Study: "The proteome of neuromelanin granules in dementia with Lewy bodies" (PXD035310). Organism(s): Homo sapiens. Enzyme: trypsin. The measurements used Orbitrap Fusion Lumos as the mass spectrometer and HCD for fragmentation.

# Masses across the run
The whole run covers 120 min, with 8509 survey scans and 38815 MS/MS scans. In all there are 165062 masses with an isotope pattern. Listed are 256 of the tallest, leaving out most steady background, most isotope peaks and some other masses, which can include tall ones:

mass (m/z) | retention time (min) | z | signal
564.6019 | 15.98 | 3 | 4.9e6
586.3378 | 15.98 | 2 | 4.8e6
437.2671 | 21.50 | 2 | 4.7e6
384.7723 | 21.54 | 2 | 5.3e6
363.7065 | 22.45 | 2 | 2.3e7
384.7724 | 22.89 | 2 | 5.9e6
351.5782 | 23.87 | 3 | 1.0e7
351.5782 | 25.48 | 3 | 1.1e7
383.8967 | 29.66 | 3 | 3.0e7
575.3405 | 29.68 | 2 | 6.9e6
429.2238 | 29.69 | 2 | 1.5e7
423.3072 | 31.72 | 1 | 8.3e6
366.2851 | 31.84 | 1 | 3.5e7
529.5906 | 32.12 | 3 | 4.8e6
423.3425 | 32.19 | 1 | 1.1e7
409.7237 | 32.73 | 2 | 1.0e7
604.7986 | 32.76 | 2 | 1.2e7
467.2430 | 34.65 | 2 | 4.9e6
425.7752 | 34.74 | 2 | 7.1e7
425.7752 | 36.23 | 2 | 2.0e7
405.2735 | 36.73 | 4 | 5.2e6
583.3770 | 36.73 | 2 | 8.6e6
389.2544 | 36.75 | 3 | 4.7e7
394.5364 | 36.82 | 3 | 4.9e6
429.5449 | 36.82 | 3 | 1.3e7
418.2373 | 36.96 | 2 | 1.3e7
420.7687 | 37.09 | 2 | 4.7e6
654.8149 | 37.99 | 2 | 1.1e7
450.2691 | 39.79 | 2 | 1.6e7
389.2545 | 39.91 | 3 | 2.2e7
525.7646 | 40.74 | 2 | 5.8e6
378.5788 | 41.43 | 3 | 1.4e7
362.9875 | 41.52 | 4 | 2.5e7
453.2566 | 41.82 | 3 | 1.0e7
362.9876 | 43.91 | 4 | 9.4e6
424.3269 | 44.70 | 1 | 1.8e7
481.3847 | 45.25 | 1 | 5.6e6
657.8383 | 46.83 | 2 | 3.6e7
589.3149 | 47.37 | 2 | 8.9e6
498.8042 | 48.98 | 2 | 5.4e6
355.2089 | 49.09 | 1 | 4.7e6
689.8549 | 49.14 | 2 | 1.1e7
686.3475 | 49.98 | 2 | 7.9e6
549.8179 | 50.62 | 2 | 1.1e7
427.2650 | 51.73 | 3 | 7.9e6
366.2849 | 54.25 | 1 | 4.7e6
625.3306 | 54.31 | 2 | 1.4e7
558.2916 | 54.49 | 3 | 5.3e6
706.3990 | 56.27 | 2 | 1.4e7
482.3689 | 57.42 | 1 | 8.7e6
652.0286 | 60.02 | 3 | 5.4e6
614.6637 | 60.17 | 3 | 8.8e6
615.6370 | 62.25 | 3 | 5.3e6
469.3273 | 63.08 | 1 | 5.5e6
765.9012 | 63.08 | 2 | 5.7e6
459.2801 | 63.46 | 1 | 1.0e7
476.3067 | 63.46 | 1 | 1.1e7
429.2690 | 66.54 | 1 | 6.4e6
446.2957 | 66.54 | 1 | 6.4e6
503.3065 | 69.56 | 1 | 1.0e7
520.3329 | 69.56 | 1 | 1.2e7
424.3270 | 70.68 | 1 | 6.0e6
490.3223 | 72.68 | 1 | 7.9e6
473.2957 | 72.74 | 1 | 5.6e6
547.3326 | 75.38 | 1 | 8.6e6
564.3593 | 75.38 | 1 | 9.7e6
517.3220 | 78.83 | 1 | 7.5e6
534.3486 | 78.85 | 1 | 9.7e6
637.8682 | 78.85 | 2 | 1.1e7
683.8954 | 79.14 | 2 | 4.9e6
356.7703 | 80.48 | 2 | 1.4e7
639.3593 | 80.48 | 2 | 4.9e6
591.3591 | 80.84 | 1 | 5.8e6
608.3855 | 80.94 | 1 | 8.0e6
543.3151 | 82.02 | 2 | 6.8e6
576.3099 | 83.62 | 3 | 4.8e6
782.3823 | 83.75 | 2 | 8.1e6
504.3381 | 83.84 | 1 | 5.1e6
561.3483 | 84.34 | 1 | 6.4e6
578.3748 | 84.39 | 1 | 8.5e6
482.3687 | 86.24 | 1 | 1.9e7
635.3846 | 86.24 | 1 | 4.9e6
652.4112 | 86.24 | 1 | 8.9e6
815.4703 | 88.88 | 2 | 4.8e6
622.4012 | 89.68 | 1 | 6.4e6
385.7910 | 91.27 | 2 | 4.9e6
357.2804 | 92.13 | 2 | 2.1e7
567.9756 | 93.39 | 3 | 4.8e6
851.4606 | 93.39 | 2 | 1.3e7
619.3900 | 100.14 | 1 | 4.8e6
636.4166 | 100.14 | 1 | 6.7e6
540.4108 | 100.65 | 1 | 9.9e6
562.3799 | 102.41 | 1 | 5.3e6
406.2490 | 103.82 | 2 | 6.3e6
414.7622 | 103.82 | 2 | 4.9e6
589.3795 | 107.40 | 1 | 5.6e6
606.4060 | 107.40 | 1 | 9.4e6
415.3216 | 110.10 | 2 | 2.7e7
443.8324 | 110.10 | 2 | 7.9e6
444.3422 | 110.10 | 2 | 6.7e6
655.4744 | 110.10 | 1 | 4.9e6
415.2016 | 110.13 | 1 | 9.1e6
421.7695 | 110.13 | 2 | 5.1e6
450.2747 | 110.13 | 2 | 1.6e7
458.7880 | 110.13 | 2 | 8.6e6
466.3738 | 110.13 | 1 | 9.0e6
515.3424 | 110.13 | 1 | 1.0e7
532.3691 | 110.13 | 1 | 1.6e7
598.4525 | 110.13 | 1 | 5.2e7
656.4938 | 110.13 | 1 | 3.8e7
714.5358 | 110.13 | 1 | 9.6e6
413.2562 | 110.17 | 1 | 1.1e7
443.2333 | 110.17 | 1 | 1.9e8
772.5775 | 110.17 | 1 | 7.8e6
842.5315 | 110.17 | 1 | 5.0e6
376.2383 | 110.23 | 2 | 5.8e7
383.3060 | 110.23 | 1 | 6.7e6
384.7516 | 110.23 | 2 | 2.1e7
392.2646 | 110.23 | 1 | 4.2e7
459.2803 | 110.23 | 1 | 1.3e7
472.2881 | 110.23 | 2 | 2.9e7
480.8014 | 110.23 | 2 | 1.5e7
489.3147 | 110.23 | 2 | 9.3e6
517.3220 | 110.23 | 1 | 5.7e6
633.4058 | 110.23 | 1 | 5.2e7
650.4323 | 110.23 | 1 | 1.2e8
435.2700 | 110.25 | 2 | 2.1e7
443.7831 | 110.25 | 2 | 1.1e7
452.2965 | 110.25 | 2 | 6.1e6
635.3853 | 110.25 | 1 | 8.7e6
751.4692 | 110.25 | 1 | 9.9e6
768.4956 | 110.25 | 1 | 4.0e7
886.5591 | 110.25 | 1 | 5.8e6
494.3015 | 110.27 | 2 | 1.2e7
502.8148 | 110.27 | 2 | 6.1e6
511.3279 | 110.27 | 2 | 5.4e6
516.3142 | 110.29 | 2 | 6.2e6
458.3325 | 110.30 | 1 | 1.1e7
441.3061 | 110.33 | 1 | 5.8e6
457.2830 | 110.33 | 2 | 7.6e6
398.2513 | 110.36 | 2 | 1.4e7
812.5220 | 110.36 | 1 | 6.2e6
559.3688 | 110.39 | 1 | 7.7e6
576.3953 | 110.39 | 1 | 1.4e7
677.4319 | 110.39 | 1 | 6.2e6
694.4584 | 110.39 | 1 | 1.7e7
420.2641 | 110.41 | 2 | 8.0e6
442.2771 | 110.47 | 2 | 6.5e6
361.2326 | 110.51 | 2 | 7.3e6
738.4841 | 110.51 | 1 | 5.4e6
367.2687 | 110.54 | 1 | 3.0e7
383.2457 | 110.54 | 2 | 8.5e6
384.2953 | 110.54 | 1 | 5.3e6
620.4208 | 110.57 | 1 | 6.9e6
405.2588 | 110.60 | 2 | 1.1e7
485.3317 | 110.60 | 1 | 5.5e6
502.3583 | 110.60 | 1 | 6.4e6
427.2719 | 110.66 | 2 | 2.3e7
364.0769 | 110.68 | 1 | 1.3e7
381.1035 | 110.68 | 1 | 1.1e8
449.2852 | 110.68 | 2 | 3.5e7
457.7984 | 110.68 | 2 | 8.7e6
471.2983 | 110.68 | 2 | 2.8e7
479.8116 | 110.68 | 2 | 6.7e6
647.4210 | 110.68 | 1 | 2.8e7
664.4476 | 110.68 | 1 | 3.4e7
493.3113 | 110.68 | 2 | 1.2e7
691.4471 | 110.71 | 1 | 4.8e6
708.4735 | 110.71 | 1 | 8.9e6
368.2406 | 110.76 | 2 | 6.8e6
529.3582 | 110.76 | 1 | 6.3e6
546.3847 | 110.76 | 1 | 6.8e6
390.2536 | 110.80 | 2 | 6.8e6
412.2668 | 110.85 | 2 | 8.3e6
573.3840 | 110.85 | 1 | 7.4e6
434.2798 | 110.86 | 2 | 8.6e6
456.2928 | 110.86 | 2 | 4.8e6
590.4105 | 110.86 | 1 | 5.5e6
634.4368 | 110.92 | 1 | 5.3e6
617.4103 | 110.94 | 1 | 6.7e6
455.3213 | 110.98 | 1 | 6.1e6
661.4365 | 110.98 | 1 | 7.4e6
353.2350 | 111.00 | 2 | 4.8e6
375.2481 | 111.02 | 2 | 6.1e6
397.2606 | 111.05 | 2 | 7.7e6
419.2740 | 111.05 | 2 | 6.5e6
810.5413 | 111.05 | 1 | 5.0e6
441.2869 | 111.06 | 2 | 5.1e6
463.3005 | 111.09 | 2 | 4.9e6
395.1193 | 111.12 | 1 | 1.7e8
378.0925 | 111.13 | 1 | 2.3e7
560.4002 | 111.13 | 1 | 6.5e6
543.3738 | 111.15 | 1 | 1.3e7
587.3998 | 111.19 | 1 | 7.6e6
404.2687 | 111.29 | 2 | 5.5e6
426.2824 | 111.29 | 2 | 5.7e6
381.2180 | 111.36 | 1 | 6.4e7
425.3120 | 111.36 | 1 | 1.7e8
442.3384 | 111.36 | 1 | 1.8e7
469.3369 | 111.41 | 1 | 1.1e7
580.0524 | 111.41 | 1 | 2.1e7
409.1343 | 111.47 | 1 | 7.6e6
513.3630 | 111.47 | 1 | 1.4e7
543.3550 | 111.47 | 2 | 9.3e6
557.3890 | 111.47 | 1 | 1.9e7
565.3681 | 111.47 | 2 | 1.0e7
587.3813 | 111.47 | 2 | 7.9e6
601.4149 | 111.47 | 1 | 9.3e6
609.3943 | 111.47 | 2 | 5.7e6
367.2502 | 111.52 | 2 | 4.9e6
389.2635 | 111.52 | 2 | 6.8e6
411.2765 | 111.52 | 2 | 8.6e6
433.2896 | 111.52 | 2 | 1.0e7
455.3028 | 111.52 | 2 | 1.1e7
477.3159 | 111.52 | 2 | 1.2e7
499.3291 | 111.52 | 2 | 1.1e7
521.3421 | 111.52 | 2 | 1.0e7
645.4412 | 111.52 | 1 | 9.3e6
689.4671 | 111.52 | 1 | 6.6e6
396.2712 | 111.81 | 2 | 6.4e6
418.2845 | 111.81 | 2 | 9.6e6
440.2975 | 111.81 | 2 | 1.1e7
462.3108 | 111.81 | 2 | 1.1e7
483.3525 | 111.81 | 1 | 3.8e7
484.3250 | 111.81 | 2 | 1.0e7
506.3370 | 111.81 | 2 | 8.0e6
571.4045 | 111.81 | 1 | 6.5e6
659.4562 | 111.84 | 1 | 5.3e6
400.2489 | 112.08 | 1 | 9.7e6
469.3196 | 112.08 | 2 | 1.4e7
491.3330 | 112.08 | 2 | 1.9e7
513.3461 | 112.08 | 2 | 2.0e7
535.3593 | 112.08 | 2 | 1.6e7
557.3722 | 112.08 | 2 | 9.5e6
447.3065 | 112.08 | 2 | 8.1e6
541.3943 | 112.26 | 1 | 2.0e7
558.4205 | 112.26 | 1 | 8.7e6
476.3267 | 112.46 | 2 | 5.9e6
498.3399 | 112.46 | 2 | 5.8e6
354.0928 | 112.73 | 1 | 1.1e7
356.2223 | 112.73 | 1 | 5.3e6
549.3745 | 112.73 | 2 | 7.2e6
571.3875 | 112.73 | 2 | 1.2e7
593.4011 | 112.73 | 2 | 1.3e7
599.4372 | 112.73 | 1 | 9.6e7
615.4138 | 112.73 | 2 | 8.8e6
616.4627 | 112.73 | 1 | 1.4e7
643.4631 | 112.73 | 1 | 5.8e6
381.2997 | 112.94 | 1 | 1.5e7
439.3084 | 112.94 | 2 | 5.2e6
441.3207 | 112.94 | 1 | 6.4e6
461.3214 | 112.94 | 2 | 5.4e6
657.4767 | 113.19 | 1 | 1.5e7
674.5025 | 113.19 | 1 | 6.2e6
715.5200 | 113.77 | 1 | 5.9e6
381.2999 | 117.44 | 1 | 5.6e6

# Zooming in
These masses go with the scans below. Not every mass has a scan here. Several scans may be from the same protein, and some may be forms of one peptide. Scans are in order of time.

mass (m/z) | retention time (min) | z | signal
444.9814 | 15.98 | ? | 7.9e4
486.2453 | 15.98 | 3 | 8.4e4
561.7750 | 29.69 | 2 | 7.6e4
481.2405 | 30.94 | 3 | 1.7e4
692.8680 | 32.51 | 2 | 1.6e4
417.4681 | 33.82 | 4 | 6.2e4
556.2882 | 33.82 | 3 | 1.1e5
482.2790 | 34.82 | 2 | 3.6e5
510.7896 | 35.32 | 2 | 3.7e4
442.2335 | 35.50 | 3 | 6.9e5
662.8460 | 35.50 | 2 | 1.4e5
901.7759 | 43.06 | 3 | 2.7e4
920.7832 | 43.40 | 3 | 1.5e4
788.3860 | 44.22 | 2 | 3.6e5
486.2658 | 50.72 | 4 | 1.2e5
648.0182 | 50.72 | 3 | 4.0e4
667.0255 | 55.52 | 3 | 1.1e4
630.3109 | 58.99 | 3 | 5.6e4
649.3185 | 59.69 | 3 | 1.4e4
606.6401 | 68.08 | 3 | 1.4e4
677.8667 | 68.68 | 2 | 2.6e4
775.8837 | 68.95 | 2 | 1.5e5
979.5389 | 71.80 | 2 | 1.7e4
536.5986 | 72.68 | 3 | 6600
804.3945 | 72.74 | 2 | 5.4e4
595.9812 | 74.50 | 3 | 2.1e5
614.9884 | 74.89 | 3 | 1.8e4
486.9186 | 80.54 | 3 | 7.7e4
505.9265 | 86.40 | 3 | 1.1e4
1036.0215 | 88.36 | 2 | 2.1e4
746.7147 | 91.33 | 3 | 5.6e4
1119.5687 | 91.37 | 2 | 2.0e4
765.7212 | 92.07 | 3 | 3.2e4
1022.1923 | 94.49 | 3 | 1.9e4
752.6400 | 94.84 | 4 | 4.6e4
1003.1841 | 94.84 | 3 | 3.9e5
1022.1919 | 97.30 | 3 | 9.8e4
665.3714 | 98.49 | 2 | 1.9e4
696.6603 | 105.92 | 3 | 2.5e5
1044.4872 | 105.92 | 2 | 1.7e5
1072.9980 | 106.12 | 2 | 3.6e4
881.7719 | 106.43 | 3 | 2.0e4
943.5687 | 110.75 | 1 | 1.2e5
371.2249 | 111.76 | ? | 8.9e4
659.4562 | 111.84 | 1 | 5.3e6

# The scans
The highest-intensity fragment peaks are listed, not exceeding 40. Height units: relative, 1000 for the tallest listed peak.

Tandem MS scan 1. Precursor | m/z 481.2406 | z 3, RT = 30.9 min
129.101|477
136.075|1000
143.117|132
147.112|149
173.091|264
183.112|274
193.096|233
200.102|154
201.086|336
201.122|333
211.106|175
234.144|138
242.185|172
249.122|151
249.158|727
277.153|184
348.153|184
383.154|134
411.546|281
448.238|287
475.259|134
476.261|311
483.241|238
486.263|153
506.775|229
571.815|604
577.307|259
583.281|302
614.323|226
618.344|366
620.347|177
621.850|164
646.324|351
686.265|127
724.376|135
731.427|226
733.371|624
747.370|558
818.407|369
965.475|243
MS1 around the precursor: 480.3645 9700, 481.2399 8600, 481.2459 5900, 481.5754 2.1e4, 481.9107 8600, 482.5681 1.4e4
Peak annotations: 147.112 y1+, 475.259 y3+, 646.324 y5+, 747.370 y6+, 818.407 y7+, 965.475 y8+, 483.241 y8++, 583.281 y10++, 277.153 b2+, 129.101 y1-H2O+, 249.158 a2+, 348.153 internal-AEF, 136.075 imm. Y
Candidates, best first:
1. YLAEFATGND[Carbamidomethyl]RK (75%)

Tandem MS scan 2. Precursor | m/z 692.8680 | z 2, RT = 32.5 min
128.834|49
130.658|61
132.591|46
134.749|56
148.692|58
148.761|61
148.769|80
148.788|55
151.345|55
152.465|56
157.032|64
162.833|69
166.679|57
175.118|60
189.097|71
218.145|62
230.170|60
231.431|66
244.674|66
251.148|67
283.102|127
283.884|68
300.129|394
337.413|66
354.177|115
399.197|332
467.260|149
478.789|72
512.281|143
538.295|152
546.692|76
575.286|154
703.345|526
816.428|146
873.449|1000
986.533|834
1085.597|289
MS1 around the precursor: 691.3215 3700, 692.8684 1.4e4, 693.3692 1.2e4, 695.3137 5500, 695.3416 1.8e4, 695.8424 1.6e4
Peak annotations: 175.118 y1+, 575.286 y5+, 703.345 y7+, 816.428 y8+, 873.449 y9+, 986.533 y10+, 1085.597 y11+, 300.129 b3+, 399.197 b4+, 512.281 b5+, 283.102 b3-NH3+
Candidates, best first:
1. NGQVIGIGAGQQSR (99%)

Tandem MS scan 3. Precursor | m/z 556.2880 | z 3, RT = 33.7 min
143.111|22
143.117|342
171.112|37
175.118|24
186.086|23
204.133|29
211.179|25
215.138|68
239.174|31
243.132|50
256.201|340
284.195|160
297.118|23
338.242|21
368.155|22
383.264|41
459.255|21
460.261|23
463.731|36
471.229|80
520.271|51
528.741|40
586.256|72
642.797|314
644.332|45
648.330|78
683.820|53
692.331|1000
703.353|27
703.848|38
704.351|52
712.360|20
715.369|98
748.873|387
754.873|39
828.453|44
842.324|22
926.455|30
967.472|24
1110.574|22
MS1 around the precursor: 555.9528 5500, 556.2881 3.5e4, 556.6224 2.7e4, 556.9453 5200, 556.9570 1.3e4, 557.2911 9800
Peak annotations: 175.118 y1+, 460.261 y3+, 471.229 y7++, 528.741 y8++, 586.256 y9++, 642.797 y10++, 692.331 y11++, 748.873 y12++, 171.112 b1+, 284.195 b2+, 383.264 b3+, 683.820 y11-NH3++, 143.117 a1+, 256.201 a2+
Candidates, best first:
1. [Carbamidomethyl]-ILVLDDTNHERER (85%)

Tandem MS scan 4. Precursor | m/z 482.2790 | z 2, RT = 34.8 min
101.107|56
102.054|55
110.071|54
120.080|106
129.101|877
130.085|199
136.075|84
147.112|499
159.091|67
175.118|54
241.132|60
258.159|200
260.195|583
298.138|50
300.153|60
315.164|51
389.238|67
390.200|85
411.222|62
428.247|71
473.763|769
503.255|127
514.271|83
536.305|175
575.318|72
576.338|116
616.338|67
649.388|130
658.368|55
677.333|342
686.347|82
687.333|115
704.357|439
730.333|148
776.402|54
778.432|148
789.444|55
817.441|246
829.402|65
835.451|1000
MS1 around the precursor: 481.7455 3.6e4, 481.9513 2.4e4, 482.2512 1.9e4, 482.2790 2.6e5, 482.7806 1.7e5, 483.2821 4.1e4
Peak annotations: 147.112 y1+, 260.195 y2+, 389.238 y3+, 536.305 y4+, 649.388 y5+, 778.432 y6+, 835.451 y7+, 315.164 b3+, 428.247 b4+, 575.318 b5+, 704.357 b6+, 817.441 b7+, 129.101 y1-H2O+, 130.085 y1-NH3+, 298.138 b3-NH3+, 411.222 b4-NH3+, 686.347 b6-H2O+, 687.333 b6-NH3+, 101.107 a1+, 789.444 a7+, 473.763 precursor-NH3++, 300.153 internal-GEI, 390.200 internal-EIF, 102.054 imm. E, 120.080 imm. F
Candidates, best first:
1. KGEIFELK (99%)

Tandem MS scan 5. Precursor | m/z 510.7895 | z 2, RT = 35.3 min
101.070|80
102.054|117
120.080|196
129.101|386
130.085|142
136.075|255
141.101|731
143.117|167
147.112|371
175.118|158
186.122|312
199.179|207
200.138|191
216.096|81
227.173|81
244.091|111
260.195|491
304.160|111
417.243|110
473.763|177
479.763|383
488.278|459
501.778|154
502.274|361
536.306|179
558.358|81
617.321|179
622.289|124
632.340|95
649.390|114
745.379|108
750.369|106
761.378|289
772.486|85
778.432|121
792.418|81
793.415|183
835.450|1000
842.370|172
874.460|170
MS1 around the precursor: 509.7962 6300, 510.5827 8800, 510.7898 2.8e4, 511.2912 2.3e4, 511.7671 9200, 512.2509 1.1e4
Relative to scan 4, this peptide measures about 57.02 Da heavier. The peaks in common include scan 4's y1+, y2+, y4+, y5+, y6+ and y7+. Moved by the same mass: that scan's b5+ to 632.340, b6+ to 761.378, b7+ to 874.460.
Peak annotations: 147.112 y1+, 260.195 y2+, 536.306 y4+, 649.390 y5+, 778.432 y6+, 835.450 y7+, 186.122 b1+, 632.340 b5+, 761.378 b6+, 874.460 b7+, 129.101 y1-H2O+, 130.085 y1-NH3+, 501.778 precursor-H2O++, 502.274 precursor-NH3++, 102.054 imm. E, 120.080 imm. F
Candidates, best first:
1. [Carbamidomethyl]-KGEIFELK (50%)
2. K[Carbamidomethyl]GEIFELK (35%)
The site of the modification is ambiguous.

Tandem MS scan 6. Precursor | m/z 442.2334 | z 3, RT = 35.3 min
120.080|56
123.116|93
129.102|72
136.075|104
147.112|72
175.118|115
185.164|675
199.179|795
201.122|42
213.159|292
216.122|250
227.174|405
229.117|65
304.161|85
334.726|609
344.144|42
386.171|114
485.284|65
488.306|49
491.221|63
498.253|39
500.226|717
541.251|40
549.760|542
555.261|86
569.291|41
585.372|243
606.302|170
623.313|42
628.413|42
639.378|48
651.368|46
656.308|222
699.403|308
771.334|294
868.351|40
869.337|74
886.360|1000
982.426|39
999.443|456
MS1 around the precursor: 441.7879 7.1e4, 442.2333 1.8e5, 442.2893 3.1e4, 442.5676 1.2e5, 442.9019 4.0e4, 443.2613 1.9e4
Peak annotations: 175.118 y1+, 304.161 y2+, 555.261 y4+, 656.308 y5+, 771.334 y6+, 386.171 y6++, 886.360 y7+, 999.443 y8+, 500.226 y8++, 549.760 y9++, 606.302 y10++, 227.174 b2+, 868.351 y7-H2O+, 869.337 y7-NH3+, 982.426 y8-NH3+, 491.221 y8-H2O++, 541.251 y9-NH3++, 651.368 b6-H2O+, 199.179 a2+, 185.164 internal-LV-CO, 201.122 internal-LD-CO, 213.159 internal-LV, 229.117 internal-LD, 344.144 internal-LDD
Candidates, best first:
1. ILVLDDTNHER (99%)

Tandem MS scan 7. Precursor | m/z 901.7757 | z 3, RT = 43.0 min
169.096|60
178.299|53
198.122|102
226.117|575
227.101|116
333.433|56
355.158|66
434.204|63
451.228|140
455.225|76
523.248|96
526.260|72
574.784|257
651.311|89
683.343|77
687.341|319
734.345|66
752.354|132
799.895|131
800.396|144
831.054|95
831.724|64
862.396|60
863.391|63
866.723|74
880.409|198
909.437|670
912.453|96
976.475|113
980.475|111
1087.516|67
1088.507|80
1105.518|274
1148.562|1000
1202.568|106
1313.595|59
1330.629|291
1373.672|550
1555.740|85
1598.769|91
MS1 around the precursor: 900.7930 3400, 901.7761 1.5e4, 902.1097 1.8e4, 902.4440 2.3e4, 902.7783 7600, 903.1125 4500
Peak annotations: 683.343 y6+, 909.437 y8+, 455.225 y8++, 980.475 y9+, 526.260 y10++, 1148.562 y11+, 574.784 y11++, 1373.672 y13+, 687.341 y13++, 1598.769 y15+, 799.895 y15++, 912.453 y17++, 976.475 y18++, 226.117 b3+, 355.158 b4+, 523.248 b6+, 651.311 b7+, 752.354 b8+, 880.409 b9+, 1105.518 b11+, 1202.568 b12+, 1330.629 b13+, 1555.740 b15+, 434.204 b5-H2O+, 734.345 b8-H2O+, 862.396 b9-H2O+, 863.391 b9-NH3+, 1087.516 b11-H2O+, 1313.595 b13-NH3+, 198.122 a3+, 169.096 internal-AP, 227.101 internal-PE, 451.228 internal-QPQP, 800.396 y15++ 13C
Candidates, best first:
1. GAPEPAQTQPQPQPQPAAPEGPEQPR (99%)

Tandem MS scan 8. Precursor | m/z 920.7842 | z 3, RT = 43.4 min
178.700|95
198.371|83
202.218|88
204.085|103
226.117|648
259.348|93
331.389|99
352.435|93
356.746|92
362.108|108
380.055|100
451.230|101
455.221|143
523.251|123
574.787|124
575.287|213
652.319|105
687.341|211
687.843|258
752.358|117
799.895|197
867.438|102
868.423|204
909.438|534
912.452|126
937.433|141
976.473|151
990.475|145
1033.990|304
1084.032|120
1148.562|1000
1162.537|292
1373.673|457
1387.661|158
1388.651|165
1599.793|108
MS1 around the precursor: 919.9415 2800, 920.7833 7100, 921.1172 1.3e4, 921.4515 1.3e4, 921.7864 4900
Peak annotations: 909.438 y8+, 455.221 y8++, 1148.562 y11+, 574.787 y11++, 1373.673 y13+, 687.341 y13++, 799.895 y15++, 912.452 y17++, 976.473 y18++, 937.433 b9+, 1162.537 b11+, 1387.661 b13+, 226.117 internal-QP, 451.230 internal-QPQP, 523.251 internal-PEPAQ, 687.843 y13++ 13C
Candidates, best first:
1. [Carbamidomethyl]-GAPEPAQTQPQPQPQPAAPEGPEQPR (20%)
2. GAPE[Carbamidomethyl]PAQTQPQPQPQPAAPEGPEQPR (15%)
The site of the modification is ambiguous.

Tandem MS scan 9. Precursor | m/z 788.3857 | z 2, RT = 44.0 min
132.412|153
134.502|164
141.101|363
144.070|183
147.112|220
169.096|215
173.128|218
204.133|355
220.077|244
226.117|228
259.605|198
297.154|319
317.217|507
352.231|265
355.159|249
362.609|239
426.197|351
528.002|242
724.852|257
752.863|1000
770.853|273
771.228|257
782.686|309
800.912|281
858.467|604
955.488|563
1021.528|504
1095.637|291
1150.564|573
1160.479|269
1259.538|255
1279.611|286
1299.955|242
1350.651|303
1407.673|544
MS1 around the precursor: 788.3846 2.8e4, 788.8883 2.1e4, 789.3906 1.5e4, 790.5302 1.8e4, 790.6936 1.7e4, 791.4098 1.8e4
Peak annotations: no assignments
Candidates, best first: no reliable match

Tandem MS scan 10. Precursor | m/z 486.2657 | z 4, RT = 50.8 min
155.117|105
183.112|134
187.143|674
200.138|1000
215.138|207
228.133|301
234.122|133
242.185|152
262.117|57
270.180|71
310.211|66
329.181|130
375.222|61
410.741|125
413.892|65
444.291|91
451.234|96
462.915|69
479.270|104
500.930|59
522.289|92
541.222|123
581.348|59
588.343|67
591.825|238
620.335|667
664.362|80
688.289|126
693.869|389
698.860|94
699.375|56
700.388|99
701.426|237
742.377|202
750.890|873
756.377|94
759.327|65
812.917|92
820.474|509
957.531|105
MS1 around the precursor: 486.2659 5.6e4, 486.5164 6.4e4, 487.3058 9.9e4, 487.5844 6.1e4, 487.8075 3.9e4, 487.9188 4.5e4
Peak annotations: 444.291 y4+, 581.348 y5+, 820.474 y8+, 410.741 y8++, 957.531 y9+, 479.270 y9++, 591.825 y11++, 620.335 y12++, 413.892 y12+++, 693.869 y13++, 462.915 y13+++, 750.890 y14++, 500.930 y14+++, 228.133 b2+, 329.181 b3+, 742.377 b7-H2O+, 200.138 a2+, 187.143 internal-IT-CO, 215.138 internal-IT, 234.122 internal-NF-CO, 262.117 internal-NF, 270.180 internal-GVL
Candidates, best first:
1. NITLNFGPQHPAAHGVLR (99%)

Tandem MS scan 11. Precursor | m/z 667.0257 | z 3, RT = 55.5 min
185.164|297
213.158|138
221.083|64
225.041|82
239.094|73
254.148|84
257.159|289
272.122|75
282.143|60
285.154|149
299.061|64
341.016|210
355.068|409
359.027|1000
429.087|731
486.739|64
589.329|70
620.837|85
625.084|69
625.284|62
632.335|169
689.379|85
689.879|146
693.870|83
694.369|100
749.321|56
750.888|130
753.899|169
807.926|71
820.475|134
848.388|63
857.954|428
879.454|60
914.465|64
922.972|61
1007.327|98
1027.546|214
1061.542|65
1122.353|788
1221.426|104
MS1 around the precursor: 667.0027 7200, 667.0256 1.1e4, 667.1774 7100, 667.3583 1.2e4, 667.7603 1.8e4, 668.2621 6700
Peak annotations: 820.475 y8+, 693.870 y13++, 750.888 y14++, 857.954 y16++, 285.154 b2+, 914.465 b8+, 257.159 a2+, 694.369 y13++ 13C
Candidates, best first:
1. [Carbamidomethyl]-NITLNFGPQHPAAHGVLR (25%)

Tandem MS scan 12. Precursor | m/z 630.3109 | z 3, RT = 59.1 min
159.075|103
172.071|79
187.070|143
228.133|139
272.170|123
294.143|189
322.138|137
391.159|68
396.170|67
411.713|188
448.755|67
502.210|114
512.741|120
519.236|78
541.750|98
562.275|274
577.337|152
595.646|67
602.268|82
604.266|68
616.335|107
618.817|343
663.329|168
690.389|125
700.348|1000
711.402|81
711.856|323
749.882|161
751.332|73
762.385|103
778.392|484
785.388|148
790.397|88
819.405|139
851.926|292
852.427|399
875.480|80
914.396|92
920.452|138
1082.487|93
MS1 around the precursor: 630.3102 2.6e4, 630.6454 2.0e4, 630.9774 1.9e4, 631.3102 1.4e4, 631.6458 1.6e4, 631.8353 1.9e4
Peak annotations: 411.713 y7++, 512.741 y9++, 562.275 y10++, 618.817 y11++, 700.348 y12++, 749.882 y13++, 778.392 y14++, 851.926 y15++, 187.070 b2+, 391.159 b4+, 159.075 a2+, 852.427 y15++ 13C
Candidates, best first:
1. GEFGVYLVSDGSSRPYR (99%)

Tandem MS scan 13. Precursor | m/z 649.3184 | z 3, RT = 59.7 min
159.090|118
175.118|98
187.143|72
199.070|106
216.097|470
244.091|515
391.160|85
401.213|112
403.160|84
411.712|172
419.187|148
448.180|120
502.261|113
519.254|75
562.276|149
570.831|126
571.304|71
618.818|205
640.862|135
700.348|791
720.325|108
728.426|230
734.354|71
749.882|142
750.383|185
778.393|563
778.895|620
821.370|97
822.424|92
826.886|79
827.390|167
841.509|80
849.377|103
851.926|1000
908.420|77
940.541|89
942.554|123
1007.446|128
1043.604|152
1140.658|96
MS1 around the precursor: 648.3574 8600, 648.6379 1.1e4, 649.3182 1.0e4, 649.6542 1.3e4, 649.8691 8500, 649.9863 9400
Relative to scan 12, the neutral mass is about 57.02 Da heavier. Recurring here: that scan's y7++, y10++, y11++, y12++, y13++, y14++ and y15++. Moved by the same mass: that scan's b2+ to 244.091, b4+ to 448.180.
Peak annotations: 175.118 y1+, 822.424 y7+, 411.712 y7++, 562.276 y10++, 618.818 y11++, 700.348 y12++, 749.882 y13++, 778.393 y14++, 851.926 y15++, 244.091 b2+, 391.160 b3+, 448.180 b4+, 1007.446 y9-NH3+, 216.097 a2+, 750.383 y13++ 13C, 778.895 y14++ 13C
Candidates, best first:
1. [Carbamidomethyl]-GEFGVYLVSDGSSRPYR (65%)
2. GE[Carbamidomethyl]FGVYLVSDGSSRPYR (5%)
The site of the modification is ambiguous.

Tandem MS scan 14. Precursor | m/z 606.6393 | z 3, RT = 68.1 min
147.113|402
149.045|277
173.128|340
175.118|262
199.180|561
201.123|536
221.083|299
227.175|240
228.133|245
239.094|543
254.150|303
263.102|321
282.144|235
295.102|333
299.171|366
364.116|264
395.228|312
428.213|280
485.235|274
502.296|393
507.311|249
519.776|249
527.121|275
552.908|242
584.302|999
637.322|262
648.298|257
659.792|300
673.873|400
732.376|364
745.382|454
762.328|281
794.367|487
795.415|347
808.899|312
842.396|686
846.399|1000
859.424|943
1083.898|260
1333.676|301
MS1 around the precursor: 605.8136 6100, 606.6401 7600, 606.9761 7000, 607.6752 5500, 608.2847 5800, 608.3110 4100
Peak annotations: 147.113 y1+, 502.296 y5+, 745.382 y7+, 859.424 y8+, 1333.676 y12+, 299.171 b2+, 428.213 b3+, 485.235 b4+, 584.302 b5+, 846.399 b7+, 842.396 y8-NH3+, 282.144 b2-NH3+, 228.133 internal-IN, 263.102 internal-FD
Candidates, best first:
1. [Carbamidomethyl]-IQEGVFDINNEANGIK (70%)

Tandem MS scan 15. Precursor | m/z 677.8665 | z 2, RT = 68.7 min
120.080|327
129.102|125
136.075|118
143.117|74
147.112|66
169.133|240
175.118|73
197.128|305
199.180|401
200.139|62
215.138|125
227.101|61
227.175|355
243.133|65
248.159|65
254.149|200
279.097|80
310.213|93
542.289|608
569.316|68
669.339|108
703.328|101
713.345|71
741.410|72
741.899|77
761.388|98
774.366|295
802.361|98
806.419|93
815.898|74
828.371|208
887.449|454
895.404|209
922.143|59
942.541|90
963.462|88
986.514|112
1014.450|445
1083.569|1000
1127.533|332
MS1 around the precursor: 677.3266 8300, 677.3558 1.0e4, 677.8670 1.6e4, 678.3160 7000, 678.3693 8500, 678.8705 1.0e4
Peak annotations: 147.112 y1+, 248.159 y2+, 703.328 y5+, 774.366 y6+, 887.449 y7+, 986.514 y8+, 1083.569 y9+, 542.289 y9++, 129.102 y1-H2O+, 254.149 b3-H2O+, 310.213 internal-IPV, 136.075 imm. Y
Candidates, best first:
1. ASIPVIAYYETK (99%)

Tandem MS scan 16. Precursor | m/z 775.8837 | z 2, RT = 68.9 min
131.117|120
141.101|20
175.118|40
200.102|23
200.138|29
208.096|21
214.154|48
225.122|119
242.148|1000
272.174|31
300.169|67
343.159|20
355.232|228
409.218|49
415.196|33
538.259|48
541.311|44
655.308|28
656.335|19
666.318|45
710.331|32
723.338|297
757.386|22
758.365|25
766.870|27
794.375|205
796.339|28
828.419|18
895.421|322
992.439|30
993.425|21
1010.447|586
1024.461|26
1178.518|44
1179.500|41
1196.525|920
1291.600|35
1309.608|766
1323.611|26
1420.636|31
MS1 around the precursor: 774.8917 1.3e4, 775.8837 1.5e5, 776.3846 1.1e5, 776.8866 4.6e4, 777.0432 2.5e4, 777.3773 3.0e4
Peak annotations: 175.118 y1+, 409.218 y3+, 538.259 y4+, 666.318 y5+, 723.338 y6+, 794.375 y7+, 895.421 y8+, 1010.447 y9+, 1196.525 y10+, 1309.608 y11+, 655.308 y11++, 242.148 b2+, 355.232 b3+, 541.311 b4+, 656.335 b5+, 757.386 b6+, 828.419 b7+, 992.439 y9-H2O+, 993.425 y9-NH3+, 1178.518 y10-H2O+, 1179.500 y10-NH3+, 1291.600 y11-H2O+, 1420.636 y12-NH3+, 710.331 y12-H2O++, 225.122 b2-NH3+, 214.154 a2+, 766.870 precursor-H2O++, 272.174 internal-IW-CO, 300.169 internal-IW, 415.196 internal-IWD
Candidates, best first:
1. LQIWDTAGQESFR (99%)

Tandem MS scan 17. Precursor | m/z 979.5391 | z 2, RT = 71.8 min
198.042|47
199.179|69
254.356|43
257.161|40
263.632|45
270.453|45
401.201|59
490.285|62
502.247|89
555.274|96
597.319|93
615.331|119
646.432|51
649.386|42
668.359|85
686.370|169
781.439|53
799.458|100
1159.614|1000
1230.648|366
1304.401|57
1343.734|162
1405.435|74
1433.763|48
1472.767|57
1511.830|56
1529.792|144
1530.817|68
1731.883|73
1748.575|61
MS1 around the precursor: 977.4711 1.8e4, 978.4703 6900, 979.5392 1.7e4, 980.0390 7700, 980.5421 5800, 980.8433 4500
Peak annotations: 490.285 y4+, 1159.614 y10+, 1230.648 y11+, 1343.734 y12+, 1472.767 y13+, 1529.792 y14+, 1731.883 y16+, 615.331 b6+, 799.458 b8+, 597.319 b6-H2O+, 781.439 b8-H2O+, 199.179 a2+, 401.201 internal-TGEL
Candidates, best first:
1. IITTGELAPQETTITEIK (90%)

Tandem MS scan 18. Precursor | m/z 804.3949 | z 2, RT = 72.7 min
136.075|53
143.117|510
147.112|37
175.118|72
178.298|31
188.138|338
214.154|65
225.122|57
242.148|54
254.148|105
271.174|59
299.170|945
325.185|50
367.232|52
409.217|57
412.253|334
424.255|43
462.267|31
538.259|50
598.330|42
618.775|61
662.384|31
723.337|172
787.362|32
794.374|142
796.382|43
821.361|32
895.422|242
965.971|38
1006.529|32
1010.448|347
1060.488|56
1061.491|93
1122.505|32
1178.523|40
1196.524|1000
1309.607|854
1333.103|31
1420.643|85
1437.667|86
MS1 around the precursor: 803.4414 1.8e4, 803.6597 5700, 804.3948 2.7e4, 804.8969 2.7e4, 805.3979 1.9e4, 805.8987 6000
Relative to scan 16, this peptide measures about 57.02 Da heavier. Shared peaks include that scan's y3+, y4+, y6+, y7+, y8+, y9+, y10+ and y11+. Shifted by that mass: that scan's b2+ to 299.170, b3+ to 412.253, b4+ to 598.330.
Peak annotations: 175.118 y1+, 409.217 y3+, 538.259 y4+, 723.337 y6+, 794.374 y7+, 895.422 y8+, 1010.448 y9+, 1196.524 y10+, 1309.607 y11+, 1437.667 y12+, 299.170 b2+, 412.253 b3+, 598.330 b4+, 1178.523 y10-H2O+, 1420.643 y12-NH3+, 143.117 a1+, 271.174 a2+, 214.154 internal-QI-CO, 242.148 internal-QI
Candidates, best first:
1. [Carbamidomethyl]-LQIWDTAGQESFR (85%)

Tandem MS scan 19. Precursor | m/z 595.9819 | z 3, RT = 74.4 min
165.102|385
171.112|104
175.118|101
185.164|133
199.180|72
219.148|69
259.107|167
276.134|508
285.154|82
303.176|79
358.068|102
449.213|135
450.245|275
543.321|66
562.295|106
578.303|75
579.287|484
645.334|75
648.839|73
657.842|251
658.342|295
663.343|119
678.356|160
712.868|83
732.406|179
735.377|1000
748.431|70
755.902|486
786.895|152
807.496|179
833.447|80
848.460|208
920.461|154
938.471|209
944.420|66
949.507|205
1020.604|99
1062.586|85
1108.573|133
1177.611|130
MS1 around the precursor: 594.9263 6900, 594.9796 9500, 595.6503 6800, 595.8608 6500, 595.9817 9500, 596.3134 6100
Peak annotations: 175.118 y1+, 303.176 y3+, 450.245 y4+, 579.287 y5+, 678.356 y6+, 735.377 y7+, 848.460 y8+, 949.507 y9+, 1062.586 y10+, 1177.611 y11+, 657.842 y12++, 755.902 y14++, 276.134 b2+, 938.471 b8+, 1108.573 b10+, 648.839 y12-H2O++, 259.107 b2-NH3+, 920.461 b8-H2O+, 171.112 internal-IG, 449.213 internal-PVHD, 562.295 internal-PVHDL, 663.343 internal-PVHDLT, 658.342 y12++ 13C
Candidates, best first:
1. FQPVHDLTIGVEFGAR (99%)

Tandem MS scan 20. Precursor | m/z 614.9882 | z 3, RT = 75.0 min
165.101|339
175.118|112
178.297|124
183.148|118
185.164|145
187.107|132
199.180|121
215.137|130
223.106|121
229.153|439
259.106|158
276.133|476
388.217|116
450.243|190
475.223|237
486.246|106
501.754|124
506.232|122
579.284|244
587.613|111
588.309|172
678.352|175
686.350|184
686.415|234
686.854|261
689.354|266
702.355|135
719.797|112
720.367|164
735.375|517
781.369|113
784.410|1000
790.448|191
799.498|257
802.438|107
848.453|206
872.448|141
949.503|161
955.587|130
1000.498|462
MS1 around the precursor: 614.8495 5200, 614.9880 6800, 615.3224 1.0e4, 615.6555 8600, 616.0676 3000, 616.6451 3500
Compared with scan 19, this peptide measures about 57.02 Da heavier. Recurring here: that scan's b2+, y1+, y4+, y5+, y6+, y7+, y8+ and y9+. Shifted by that mass, divided by the ion's charge: scan 19's y12++ to 686.350, y14++ to 784.410.
Peak annotations: 175.118 y1+, 450.243 y4+, 579.284 y5+, 678.352 y6+, 735.375 y7+, 848.453 y8+, 949.503 y9+, 686.350 y12++, 784.410 y14++, 276.133 b2+, 259.106 b2-NH3+, 215.137 internal-LT, 506.232 internal-PVH[Carbamidomethyl]D, 720.367 internal-PVH[Carbamidomethyl]DLT, 686.854 y12++ 13C
Candidates, best first:
1. FQPVH[Carbamidomethyl]DLTIGVEFGAR (55%)
2. FQPVHD[Carbamidomethyl]LTIGVEFGAR (20%)
The site of the modification is ambiguous.

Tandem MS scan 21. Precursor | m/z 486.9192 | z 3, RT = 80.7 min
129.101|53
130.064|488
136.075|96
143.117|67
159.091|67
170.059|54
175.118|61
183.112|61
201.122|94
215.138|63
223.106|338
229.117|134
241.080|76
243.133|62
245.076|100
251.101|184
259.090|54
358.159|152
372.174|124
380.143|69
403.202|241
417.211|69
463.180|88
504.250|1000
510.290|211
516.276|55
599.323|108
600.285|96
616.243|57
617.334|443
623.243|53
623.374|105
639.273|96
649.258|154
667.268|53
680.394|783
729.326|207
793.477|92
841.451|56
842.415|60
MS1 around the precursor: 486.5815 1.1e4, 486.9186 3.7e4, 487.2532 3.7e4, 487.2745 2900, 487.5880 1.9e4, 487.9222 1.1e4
Peak annotations: 175.118 y1+, 403.202 y3+, 504.250 y4+, 617.334 y5+, 229.117 b2+, 358.159 b3+, 600.285 b5+, 729.326 b6+, 842.415 b7+, 599.323 y5-H2O+, 841.451 y7-H2O+, 201.122 a2+, 215.138 internal-LT, 241.080 internal-EE-H2O, 243.133 internal-EL, 245.076 internal-DE, 259.090 internal-EE, 372.174 internal-ELE
Candidates, best first:
1. LDELEELLTNNR (99%)
Looks chimeric with: SYETWIGIYTVK (3+), giving 251.101 b2+, 380.143 b3+, 510.290 y4+, 623.374 y5+, 667.268 b5+, 680.394 y6+, 793.477 y7+

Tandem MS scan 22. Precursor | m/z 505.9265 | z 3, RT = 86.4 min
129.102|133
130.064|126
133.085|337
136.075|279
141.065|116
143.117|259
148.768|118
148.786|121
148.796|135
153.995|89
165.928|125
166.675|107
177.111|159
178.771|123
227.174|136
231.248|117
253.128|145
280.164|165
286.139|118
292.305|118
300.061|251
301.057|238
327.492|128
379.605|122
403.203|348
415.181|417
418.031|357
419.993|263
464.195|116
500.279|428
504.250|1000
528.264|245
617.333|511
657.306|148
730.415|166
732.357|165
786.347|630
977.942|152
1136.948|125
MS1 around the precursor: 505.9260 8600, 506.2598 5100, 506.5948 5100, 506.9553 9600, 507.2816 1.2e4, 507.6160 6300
Against scan 21, the neutral mass is about 57.02 Da heavier. The peaks in common include scan 21's y3+, y4+ and y5+. Shifted by that mass: scan 21's b2+ to 286.139, b3+ to 415.181, b5+ to 657.306, b6+ to 786.347.
Peak annotations: 403.203 y3+, 504.250 y4+, 617.333 y5+, 730.415 y6+, 286.139 b2+, 415.181 b3+, 528.264 b4+, 657.306 b5+, 786.347 b6+, 143.117 a1+, 227.174 internal-LL
Candidates, best first:
1. [Carbamidomethyl]-LDELEELLTNNR (75%)

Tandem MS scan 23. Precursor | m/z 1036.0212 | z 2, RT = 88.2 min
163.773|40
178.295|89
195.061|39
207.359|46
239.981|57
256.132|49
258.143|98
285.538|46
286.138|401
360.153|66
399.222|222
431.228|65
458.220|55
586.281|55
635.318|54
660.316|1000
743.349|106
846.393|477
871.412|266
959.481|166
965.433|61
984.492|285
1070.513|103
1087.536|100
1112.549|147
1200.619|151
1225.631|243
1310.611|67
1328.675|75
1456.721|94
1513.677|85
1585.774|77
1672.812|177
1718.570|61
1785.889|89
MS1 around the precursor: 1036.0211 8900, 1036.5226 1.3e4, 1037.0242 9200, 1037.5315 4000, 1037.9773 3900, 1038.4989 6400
Peak annotations: 660.316 y6+, 846.393 y7+, 959.481 y8+, 1087.536 y9+, 1200.619 y10+, 1328.675 y11+, 1456.721 y12+, 1585.774 y13+, 1672.812 y14+, 1785.889 y15+, 286.138 b2+, 399.222 b3+, 743.349 b6+, 871.412 b7+, 984.492 b8+, 1112.549 b9+, 1225.631 b10+, 458.220 y4-H2O+, 1070.513 y9-NH3+, 258.143 a2+
Candidates, best first:
1. [Carbamidomethyl]-VELSEQQLQLWPSDVDK (70%)

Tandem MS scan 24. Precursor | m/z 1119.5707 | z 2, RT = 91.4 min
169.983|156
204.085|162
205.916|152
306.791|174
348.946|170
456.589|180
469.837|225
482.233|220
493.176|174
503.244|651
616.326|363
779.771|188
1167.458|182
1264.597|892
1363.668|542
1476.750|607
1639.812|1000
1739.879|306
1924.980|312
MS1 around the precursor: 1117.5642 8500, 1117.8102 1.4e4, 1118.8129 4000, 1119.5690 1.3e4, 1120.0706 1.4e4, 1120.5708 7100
Peak annotations: 503.244 y5+, 616.326 y6+, 1264.597 y11+, 1363.668 y12+, 1476.750 y13+, 1639.812 y14+, 482.233 b7-H2O+
Candidates, best first:
1. GSVAGGAVYLVYDQELLGPSDK (90%)

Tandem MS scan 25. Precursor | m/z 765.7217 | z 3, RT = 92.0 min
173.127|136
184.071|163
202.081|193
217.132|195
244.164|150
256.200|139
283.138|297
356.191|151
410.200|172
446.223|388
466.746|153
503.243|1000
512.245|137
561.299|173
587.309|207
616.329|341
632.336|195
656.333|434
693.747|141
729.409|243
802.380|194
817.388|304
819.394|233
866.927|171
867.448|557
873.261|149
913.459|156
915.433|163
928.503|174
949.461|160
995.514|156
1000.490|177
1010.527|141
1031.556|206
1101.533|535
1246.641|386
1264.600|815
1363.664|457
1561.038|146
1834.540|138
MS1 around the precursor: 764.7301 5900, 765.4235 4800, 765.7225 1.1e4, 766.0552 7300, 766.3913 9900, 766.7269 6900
Peak annotations: no assignments
Candidates, best first: unidentified

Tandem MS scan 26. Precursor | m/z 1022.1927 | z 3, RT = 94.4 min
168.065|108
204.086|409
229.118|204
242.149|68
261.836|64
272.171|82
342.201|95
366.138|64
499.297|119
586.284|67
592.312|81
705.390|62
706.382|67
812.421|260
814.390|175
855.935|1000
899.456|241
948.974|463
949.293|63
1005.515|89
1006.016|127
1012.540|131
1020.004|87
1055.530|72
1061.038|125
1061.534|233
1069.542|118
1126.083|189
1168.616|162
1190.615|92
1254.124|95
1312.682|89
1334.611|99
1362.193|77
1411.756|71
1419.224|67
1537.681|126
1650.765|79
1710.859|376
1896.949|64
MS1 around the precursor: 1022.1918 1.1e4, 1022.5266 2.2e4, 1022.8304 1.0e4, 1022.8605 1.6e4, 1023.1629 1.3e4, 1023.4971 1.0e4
Peak annotations: 272.171 y2+, 499.297 y4+, 812.421 y7+, 899.456 y8+, 1012.540 y9+, 1312.682 y11+, 1411.756 y12+, 706.382 y12++, 1710.859 y15+, 855.935 y15++, 1896.949 y16+, 948.974 y16++, 1005.515 y17++, 1069.542 y18++, 1126.083 y19++, 1362.193 y23++, 229.118 b2+, 342.201 b3+, 814.390 b7+, 1055.530 b9+, 1168.616 b10+, 1061.038 y18-NH3++, 242.149 internal-QL, 1006.016 y17++ 13C, 1061.534 y18-NH3++ 13C
Candidates, best first:
1. VELSEQQLQLWPSDVDK[Carbamidomethyl]LSPTDNLPR (40%)
2. VELSEQQLQLWPSDVD[Carbamidomethyl]KLSPTDNLPR (35%)
The site of the modification is ambiguous.

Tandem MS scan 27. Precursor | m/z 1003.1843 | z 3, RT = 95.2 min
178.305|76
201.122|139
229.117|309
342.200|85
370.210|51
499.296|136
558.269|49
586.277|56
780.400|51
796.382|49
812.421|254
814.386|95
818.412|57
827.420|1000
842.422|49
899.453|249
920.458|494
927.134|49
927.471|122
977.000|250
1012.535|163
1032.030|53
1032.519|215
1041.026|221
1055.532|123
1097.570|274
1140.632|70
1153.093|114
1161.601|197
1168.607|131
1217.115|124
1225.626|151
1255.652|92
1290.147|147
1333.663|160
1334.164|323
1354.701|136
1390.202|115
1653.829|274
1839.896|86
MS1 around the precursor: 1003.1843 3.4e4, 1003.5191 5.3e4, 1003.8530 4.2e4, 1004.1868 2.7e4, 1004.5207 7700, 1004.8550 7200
Peak annotations: 499.296 y4+, 812.421 y7+, 899.453 y8+, 1012.535 y9+, 1140.632 y10+, 1255.652 y11+, 827.420 y15++, 1839.896 y16+, 920.458 y16++, 977.000 y17++, 1041.026 y18++, 1097.570 y19++, 1161.601 y20++, 1225.626 y21++, 1290.147 y22++, 1333.663 y23++, 1390.202 y24++, 927.134 y24+++, 229.117 b2+, 342.200 b3+, 558.269 b5+, 814.386 b7+, 927.471 b8+, 1055.532 b9+, 1168.607 b10+, 1354.701 b11+, 818.412 y15-H2O++, 1032.030 y18-H2O++, 1032.519 y18-NH3++, 1153.093 y20-NH3++, 1217.115 y21-NH3++, 796.382 b7-H2O+, 201.122 a2+, 1334.164 y23++ 13C
Candidates, best first:
1. VELSEQQLQLWPSDVDKLSPTDNLPR (99%)

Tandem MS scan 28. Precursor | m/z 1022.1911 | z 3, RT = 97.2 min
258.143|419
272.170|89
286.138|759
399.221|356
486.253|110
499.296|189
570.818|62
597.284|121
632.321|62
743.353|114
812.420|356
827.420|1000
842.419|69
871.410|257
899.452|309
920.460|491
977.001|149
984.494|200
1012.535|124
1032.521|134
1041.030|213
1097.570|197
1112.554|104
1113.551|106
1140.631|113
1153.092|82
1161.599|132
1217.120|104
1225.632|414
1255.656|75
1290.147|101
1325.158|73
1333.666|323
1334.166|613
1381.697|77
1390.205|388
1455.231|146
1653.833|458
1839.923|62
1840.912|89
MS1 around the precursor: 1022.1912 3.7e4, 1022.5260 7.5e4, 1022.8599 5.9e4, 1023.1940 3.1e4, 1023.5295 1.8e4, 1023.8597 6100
Compared with scan 27, this peptide measures about 57.02 Da heavier. The peaks in common include scan 27's y16++, y17++, y18++, y19++, y20++, y22++, y23++ and y24++. Shifted by that mass: scan 27's b2+ to 286.138, b3+ to 399.221, b7+ to 871.410, b8+ to 984.494, b9+ to 1112.554.
Peak annotations: 272.170 y2+, 499.296 y4+, 812.420 y7+, 899.452 y8+, 1012.535 y9+, 1140.631 y10+, 570.818 y10++, 1255.656 y11+, 1653.833 y15+, 827.420 y15++, 1839.923 y16+, 920.460 y16++, 977.001 y17++, 1041.030 y18++, 1097.570 y19++, 1161.599 y20++, 1290.147 y22++, 1333.666 y23++, 1390.205 y24++, 286.138 b2+, 399.221 b3+, 486.253 b4+, 743.353 b6+, 871.410 b7+, 984.494 b8+, 1112.554 b9+, 1225.632 b10+, 1032.521 y18-NH3++, 1153.092 y20-NH3++, 1325.158 y23-NH3++, 1381.697 y24-NH3++, 597.284 b5-H2O+, 1217.120 b21-H2O++, 258.143 a2+, 1113.551 b9+ 13C, 1334.166 y23++ 13C, 1840.912 y16+ 13C
Candidates, best first:
1. [Carbamidomethyl]-VELSEQQLQLWPSDVDKLSPTDNLPR (70%)

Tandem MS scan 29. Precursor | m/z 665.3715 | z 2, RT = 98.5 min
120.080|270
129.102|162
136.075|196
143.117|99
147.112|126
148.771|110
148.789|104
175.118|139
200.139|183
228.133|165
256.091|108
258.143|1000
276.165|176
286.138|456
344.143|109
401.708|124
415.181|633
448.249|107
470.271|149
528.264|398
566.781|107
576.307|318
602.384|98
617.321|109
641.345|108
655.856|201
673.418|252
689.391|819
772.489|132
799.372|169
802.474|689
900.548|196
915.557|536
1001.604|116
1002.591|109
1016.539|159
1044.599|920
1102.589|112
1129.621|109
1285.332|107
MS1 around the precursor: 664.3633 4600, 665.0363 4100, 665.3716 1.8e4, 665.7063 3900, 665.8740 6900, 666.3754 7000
Peak annotations: 175.118 y1+, 276.165 y2+, 448.249 y4+, 576.307 y5+, 689.391 y6+, 802.474 y7+, 915.557 y8+, 1044.599 y9+, 286.138 b2+, 415.181 b3+, 528.264 b4+, 641.345 b5+, 258.143 a2+
Candidates, best first:
1. [Carbamidomethyl]-DLELLIQTATR (65%)
2. D[Carbamidomethyl]LELLIQTATR (5%)
The site of the modification is ambiguous.

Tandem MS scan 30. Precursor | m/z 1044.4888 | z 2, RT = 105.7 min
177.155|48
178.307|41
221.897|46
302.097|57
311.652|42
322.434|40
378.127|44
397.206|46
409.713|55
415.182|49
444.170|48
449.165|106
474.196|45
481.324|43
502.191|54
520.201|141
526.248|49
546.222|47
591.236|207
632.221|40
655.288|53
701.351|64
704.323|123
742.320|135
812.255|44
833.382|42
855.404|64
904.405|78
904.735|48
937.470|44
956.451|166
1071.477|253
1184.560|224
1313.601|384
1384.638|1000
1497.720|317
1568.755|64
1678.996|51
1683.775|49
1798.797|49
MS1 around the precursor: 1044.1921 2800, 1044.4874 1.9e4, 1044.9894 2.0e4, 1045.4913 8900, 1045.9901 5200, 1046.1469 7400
Peak annotations: 397.206 y3+, 526.248 y4+, 655.288 y5+, 742.320 y6+, 855.404 y7+, 956.451 y8+, 1071.477 y9+, 1184.560 y10+, 1313.601 y11+, 1384.638 y12+, 1497.720 y13+, 1568.755 y14+, 1683.775 y15+, 1798.797 y16+, 520.201 b5+, 591.236 b6+, 704.323 b7+, 904.405 b9+, 502.191 b5-H2O+, 302.097 internal-DDA, 378.127 internal-FDD, 415.182 internal-DDAI, 449.165 internal-AFDD
Candidates, best first:
1. AAFDDAIAELDTLSEESYK (99%)

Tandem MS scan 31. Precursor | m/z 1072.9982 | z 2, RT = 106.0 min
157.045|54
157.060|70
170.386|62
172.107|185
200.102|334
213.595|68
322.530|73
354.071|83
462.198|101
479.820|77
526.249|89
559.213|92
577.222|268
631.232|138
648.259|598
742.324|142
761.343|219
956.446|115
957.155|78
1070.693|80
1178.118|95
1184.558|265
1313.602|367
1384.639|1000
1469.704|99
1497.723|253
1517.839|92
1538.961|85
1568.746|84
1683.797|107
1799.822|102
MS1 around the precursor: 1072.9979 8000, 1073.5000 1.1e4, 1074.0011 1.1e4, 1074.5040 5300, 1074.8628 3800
Against scan 30, the neutral mass is about 57.02 Da heavier. Recurring here: that scan's y6+, y8+, y10+, y11+, y12+, y13+, y14+ and y15+. Moved by the same mass: scan 30's b5+ to 577.222, b6+ to 648.259, b7+ to 761.343.
Peak annotations: 526.249 y4+, 742.324 y6+, 956.446 y8+, 1184.558 y10+, 1313.602 y11+, 1384.639 y12+, 1497.723 y13+, 1568.746 y14+, 1683.797 y15+, 200.102 b2+, 462.198 b4+, 577.222 b5+, 648.259 b6+, 761.343 b7+, 559.213 b5-H2O+, 172.107 a2+
Candidates, best first:
1. [Carbamidomethyl]-AAFDDAIAELDTLSEESYK (70%)

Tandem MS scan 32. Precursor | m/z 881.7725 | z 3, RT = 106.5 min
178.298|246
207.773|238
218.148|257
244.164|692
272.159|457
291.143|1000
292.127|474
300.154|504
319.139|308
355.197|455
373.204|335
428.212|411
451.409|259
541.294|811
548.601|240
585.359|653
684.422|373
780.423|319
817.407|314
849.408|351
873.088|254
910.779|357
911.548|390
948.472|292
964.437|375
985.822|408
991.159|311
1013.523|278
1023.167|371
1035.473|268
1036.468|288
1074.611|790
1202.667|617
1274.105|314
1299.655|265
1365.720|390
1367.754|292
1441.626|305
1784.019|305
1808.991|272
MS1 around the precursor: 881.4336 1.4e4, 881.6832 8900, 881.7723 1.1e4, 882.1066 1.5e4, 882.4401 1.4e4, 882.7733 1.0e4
Peak annotations: 244.164 y2+, 373.204 y3+, 585.359 y5+, 684.422 y6+, 911.548 y8+, 1074.611 y9+, 1202.667 y10+, 1365.720 y11+, 300.154 b2+, 428.212 b3+, 541.294 b4+, 817.407 b6+, 964.437 b7+, 1035.473 b8+, 1441.626 b11+, 355.197 y3-H2O+, 272.159 a2+, 292.127 internal-QY, 1036.468 b8+ 13C
Candidates, best first:
1. [Carbamidomethyl]-LEQLFEM[Oxidation]ADQYQYQVVLVEPK (70%)

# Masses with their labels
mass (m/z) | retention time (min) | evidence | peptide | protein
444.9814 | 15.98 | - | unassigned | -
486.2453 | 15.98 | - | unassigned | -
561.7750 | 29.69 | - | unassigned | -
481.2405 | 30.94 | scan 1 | YLAEFATGND[Carbamidomethyl]RK (uncertain) | YWHAE, if the peptide is right
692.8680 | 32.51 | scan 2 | NGQVIGIGAGQQSR | ATIC
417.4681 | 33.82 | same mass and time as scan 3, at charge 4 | [Carbamidomethyl]-ILVLDDTNHERER | CNP
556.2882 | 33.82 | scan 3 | [Carbamidomethyl]-ILVLDDTNHERER | CNP
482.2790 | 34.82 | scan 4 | KGEIFELK | AP2B1 (or a close relative)
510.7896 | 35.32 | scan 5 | [Carbamidomethyl]-KGEIFELK (site uncertain) | AP2B1 (or a close relative)
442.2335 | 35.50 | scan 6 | ILVLDDTNHER | CNP
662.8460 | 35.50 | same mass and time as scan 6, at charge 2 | ILVLDDTNHER | CNP
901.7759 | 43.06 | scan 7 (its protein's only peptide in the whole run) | GAPEPAQTQPQPQPQPAAPEGPEQPR | MMP24OS (rests on one peptide)
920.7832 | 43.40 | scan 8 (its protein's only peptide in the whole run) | [Carbamidomethyl]-GAPEPAQTQPQPQPQPAAPEGPEQPR (only a guess) | MMP24OS, if the peptide is right (rests on one peptide)
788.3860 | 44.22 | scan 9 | unassigned | -
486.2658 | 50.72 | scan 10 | NITLNFGPQHPAAHGVLR | NDUFS2
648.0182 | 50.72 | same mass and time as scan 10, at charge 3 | NITLNFGPQHPAAHGVLR | NDUFS2
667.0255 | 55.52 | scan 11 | [Carbamidomethyl]-NITLNFGPQHPAAHGVLR (only a guess) | NDUFS2, if the peptide is right
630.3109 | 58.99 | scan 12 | GEFGVYLVSDGSSRPYR | NDUFS2
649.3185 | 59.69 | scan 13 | [Carbamidomethyl]-GEFGVYLVSDGSSRPYR (uncertain) | NDUFS2, if the peptide is right
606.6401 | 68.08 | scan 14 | [Carbamidomethyl]-IQEGVFDINNEANGIK (uncertain) | RAB2A, if the peptide is right
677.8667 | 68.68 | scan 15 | ASIPVIAYYETK | AK5
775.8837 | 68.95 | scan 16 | LQIWDTAGQESFR | RAB2A (or a close relative)
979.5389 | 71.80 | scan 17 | IITTGELAPQETTITEIK | AK5
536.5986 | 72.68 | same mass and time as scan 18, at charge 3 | [Carbamidomethyl]-LQIWDTAGQESFR | RAB2A (or a close relative)
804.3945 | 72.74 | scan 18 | [Carbamidomethyl]-LQIWDTAGQESFR | RAB2A (or a close relative)
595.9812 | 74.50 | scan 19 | FQPVHDLTIGVEFGAR | RAB2A (or a close relative)
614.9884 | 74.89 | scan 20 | FQPVH[Carbamidomethyl]DLTIGVEFGAR (uncertain) | RAB2A (or a close relative), if the peptide is right
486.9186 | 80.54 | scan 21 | LDELEELLTNNR | NDUFS2
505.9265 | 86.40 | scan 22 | [Carbamidomethyl]-LDELEELLTNNR (uncertain) | NDUFS2, if the peptide is right
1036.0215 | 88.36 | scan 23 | [Carbamidomethyl]-VELSEQQLQLWPSDVDK (uncertain) | CNP, if the peptide is right
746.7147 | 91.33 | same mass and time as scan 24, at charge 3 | GSVAGGAVYLVYDQELLGPSDK | MICOS13
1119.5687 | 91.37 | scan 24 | GSVAGGAVYLVYDQELLGPSDK | MICOS13
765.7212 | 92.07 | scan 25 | unassigned | -
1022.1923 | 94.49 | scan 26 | VELSEQQLQLWPSDVDK[Carbamidomethyl]LSPTDNLPR (only a guess) | CNP, if the peptide is right
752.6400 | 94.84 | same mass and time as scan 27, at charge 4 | VELSEQQLQLWPSDVDKLSPTDNLPR | CNP
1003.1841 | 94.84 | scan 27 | VELSEQQLQLWPSDVDKLSPTDNLPR | CNP
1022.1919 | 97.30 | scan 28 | [Carbamidomethyl]-VELSEQQLQLWPSDVDKLSPTDNLPR (uncertain) | CNP, if the peptide is right
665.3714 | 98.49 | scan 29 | [Carbamidomethyl]-DLELLIQTATR (uncertain) | NUCB1, if the peptide is right
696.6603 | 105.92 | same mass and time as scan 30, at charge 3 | AAFDDAIAELDTLSEESYK | YWHAE
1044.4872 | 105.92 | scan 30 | AAFDDAIAELDTLSEESYK | YWHAE
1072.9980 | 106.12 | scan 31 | [Carbamidomethyl]-AAFDDAIAELDTLSEESYK (uncertain) | YWHAE, if the peptide is right
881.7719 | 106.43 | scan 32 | [Carbamidomethyl]-LEQLFEM[Oxidation]ADQYQYQVVLVEPK (uncertain) | CNP, if the peptide is right
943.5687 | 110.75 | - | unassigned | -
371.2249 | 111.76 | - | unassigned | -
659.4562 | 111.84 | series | probably an ethoxylated polymer, one of a series 44.026 Da apart in neutral mass | -

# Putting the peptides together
- Scans 3, 6 and 27: 3 peptides of 2',3'-cyclic-nucleotide 3'-phosphodiesterase (CNP, P09543). These scans cover residues 118-130 and 300-325 of its 421 residues. Scans 23, 26, 28 and 32 may belong here too.
- Scans 10, 12 and 21: 3 peptides of NADH dehydrogenase [ubiquinone] iron-sulfur protein 2, mitochondrial (NDUFS2, O75306). These scans cover residues 79-96, 255-266 and 405-421 of its 463 residues. Scans 11, 13 and 22 may belong here too.
- Scans 15 and 17: 2 peptides of Adenylate kinase isoenzyme 5 (AK5, Q9Y6K8). These scans cover residues 186-203 and 524-535 of its 562 residues.
- Scans 16, 18 and 19: 2 peptides of Ras-related protein Rab-2A (RAB2A, P61019). These scans cover residues 31-46 and 57-69 of its 212 residues. Each could also come from a close relative. Scans 14 and 20 may belong here too.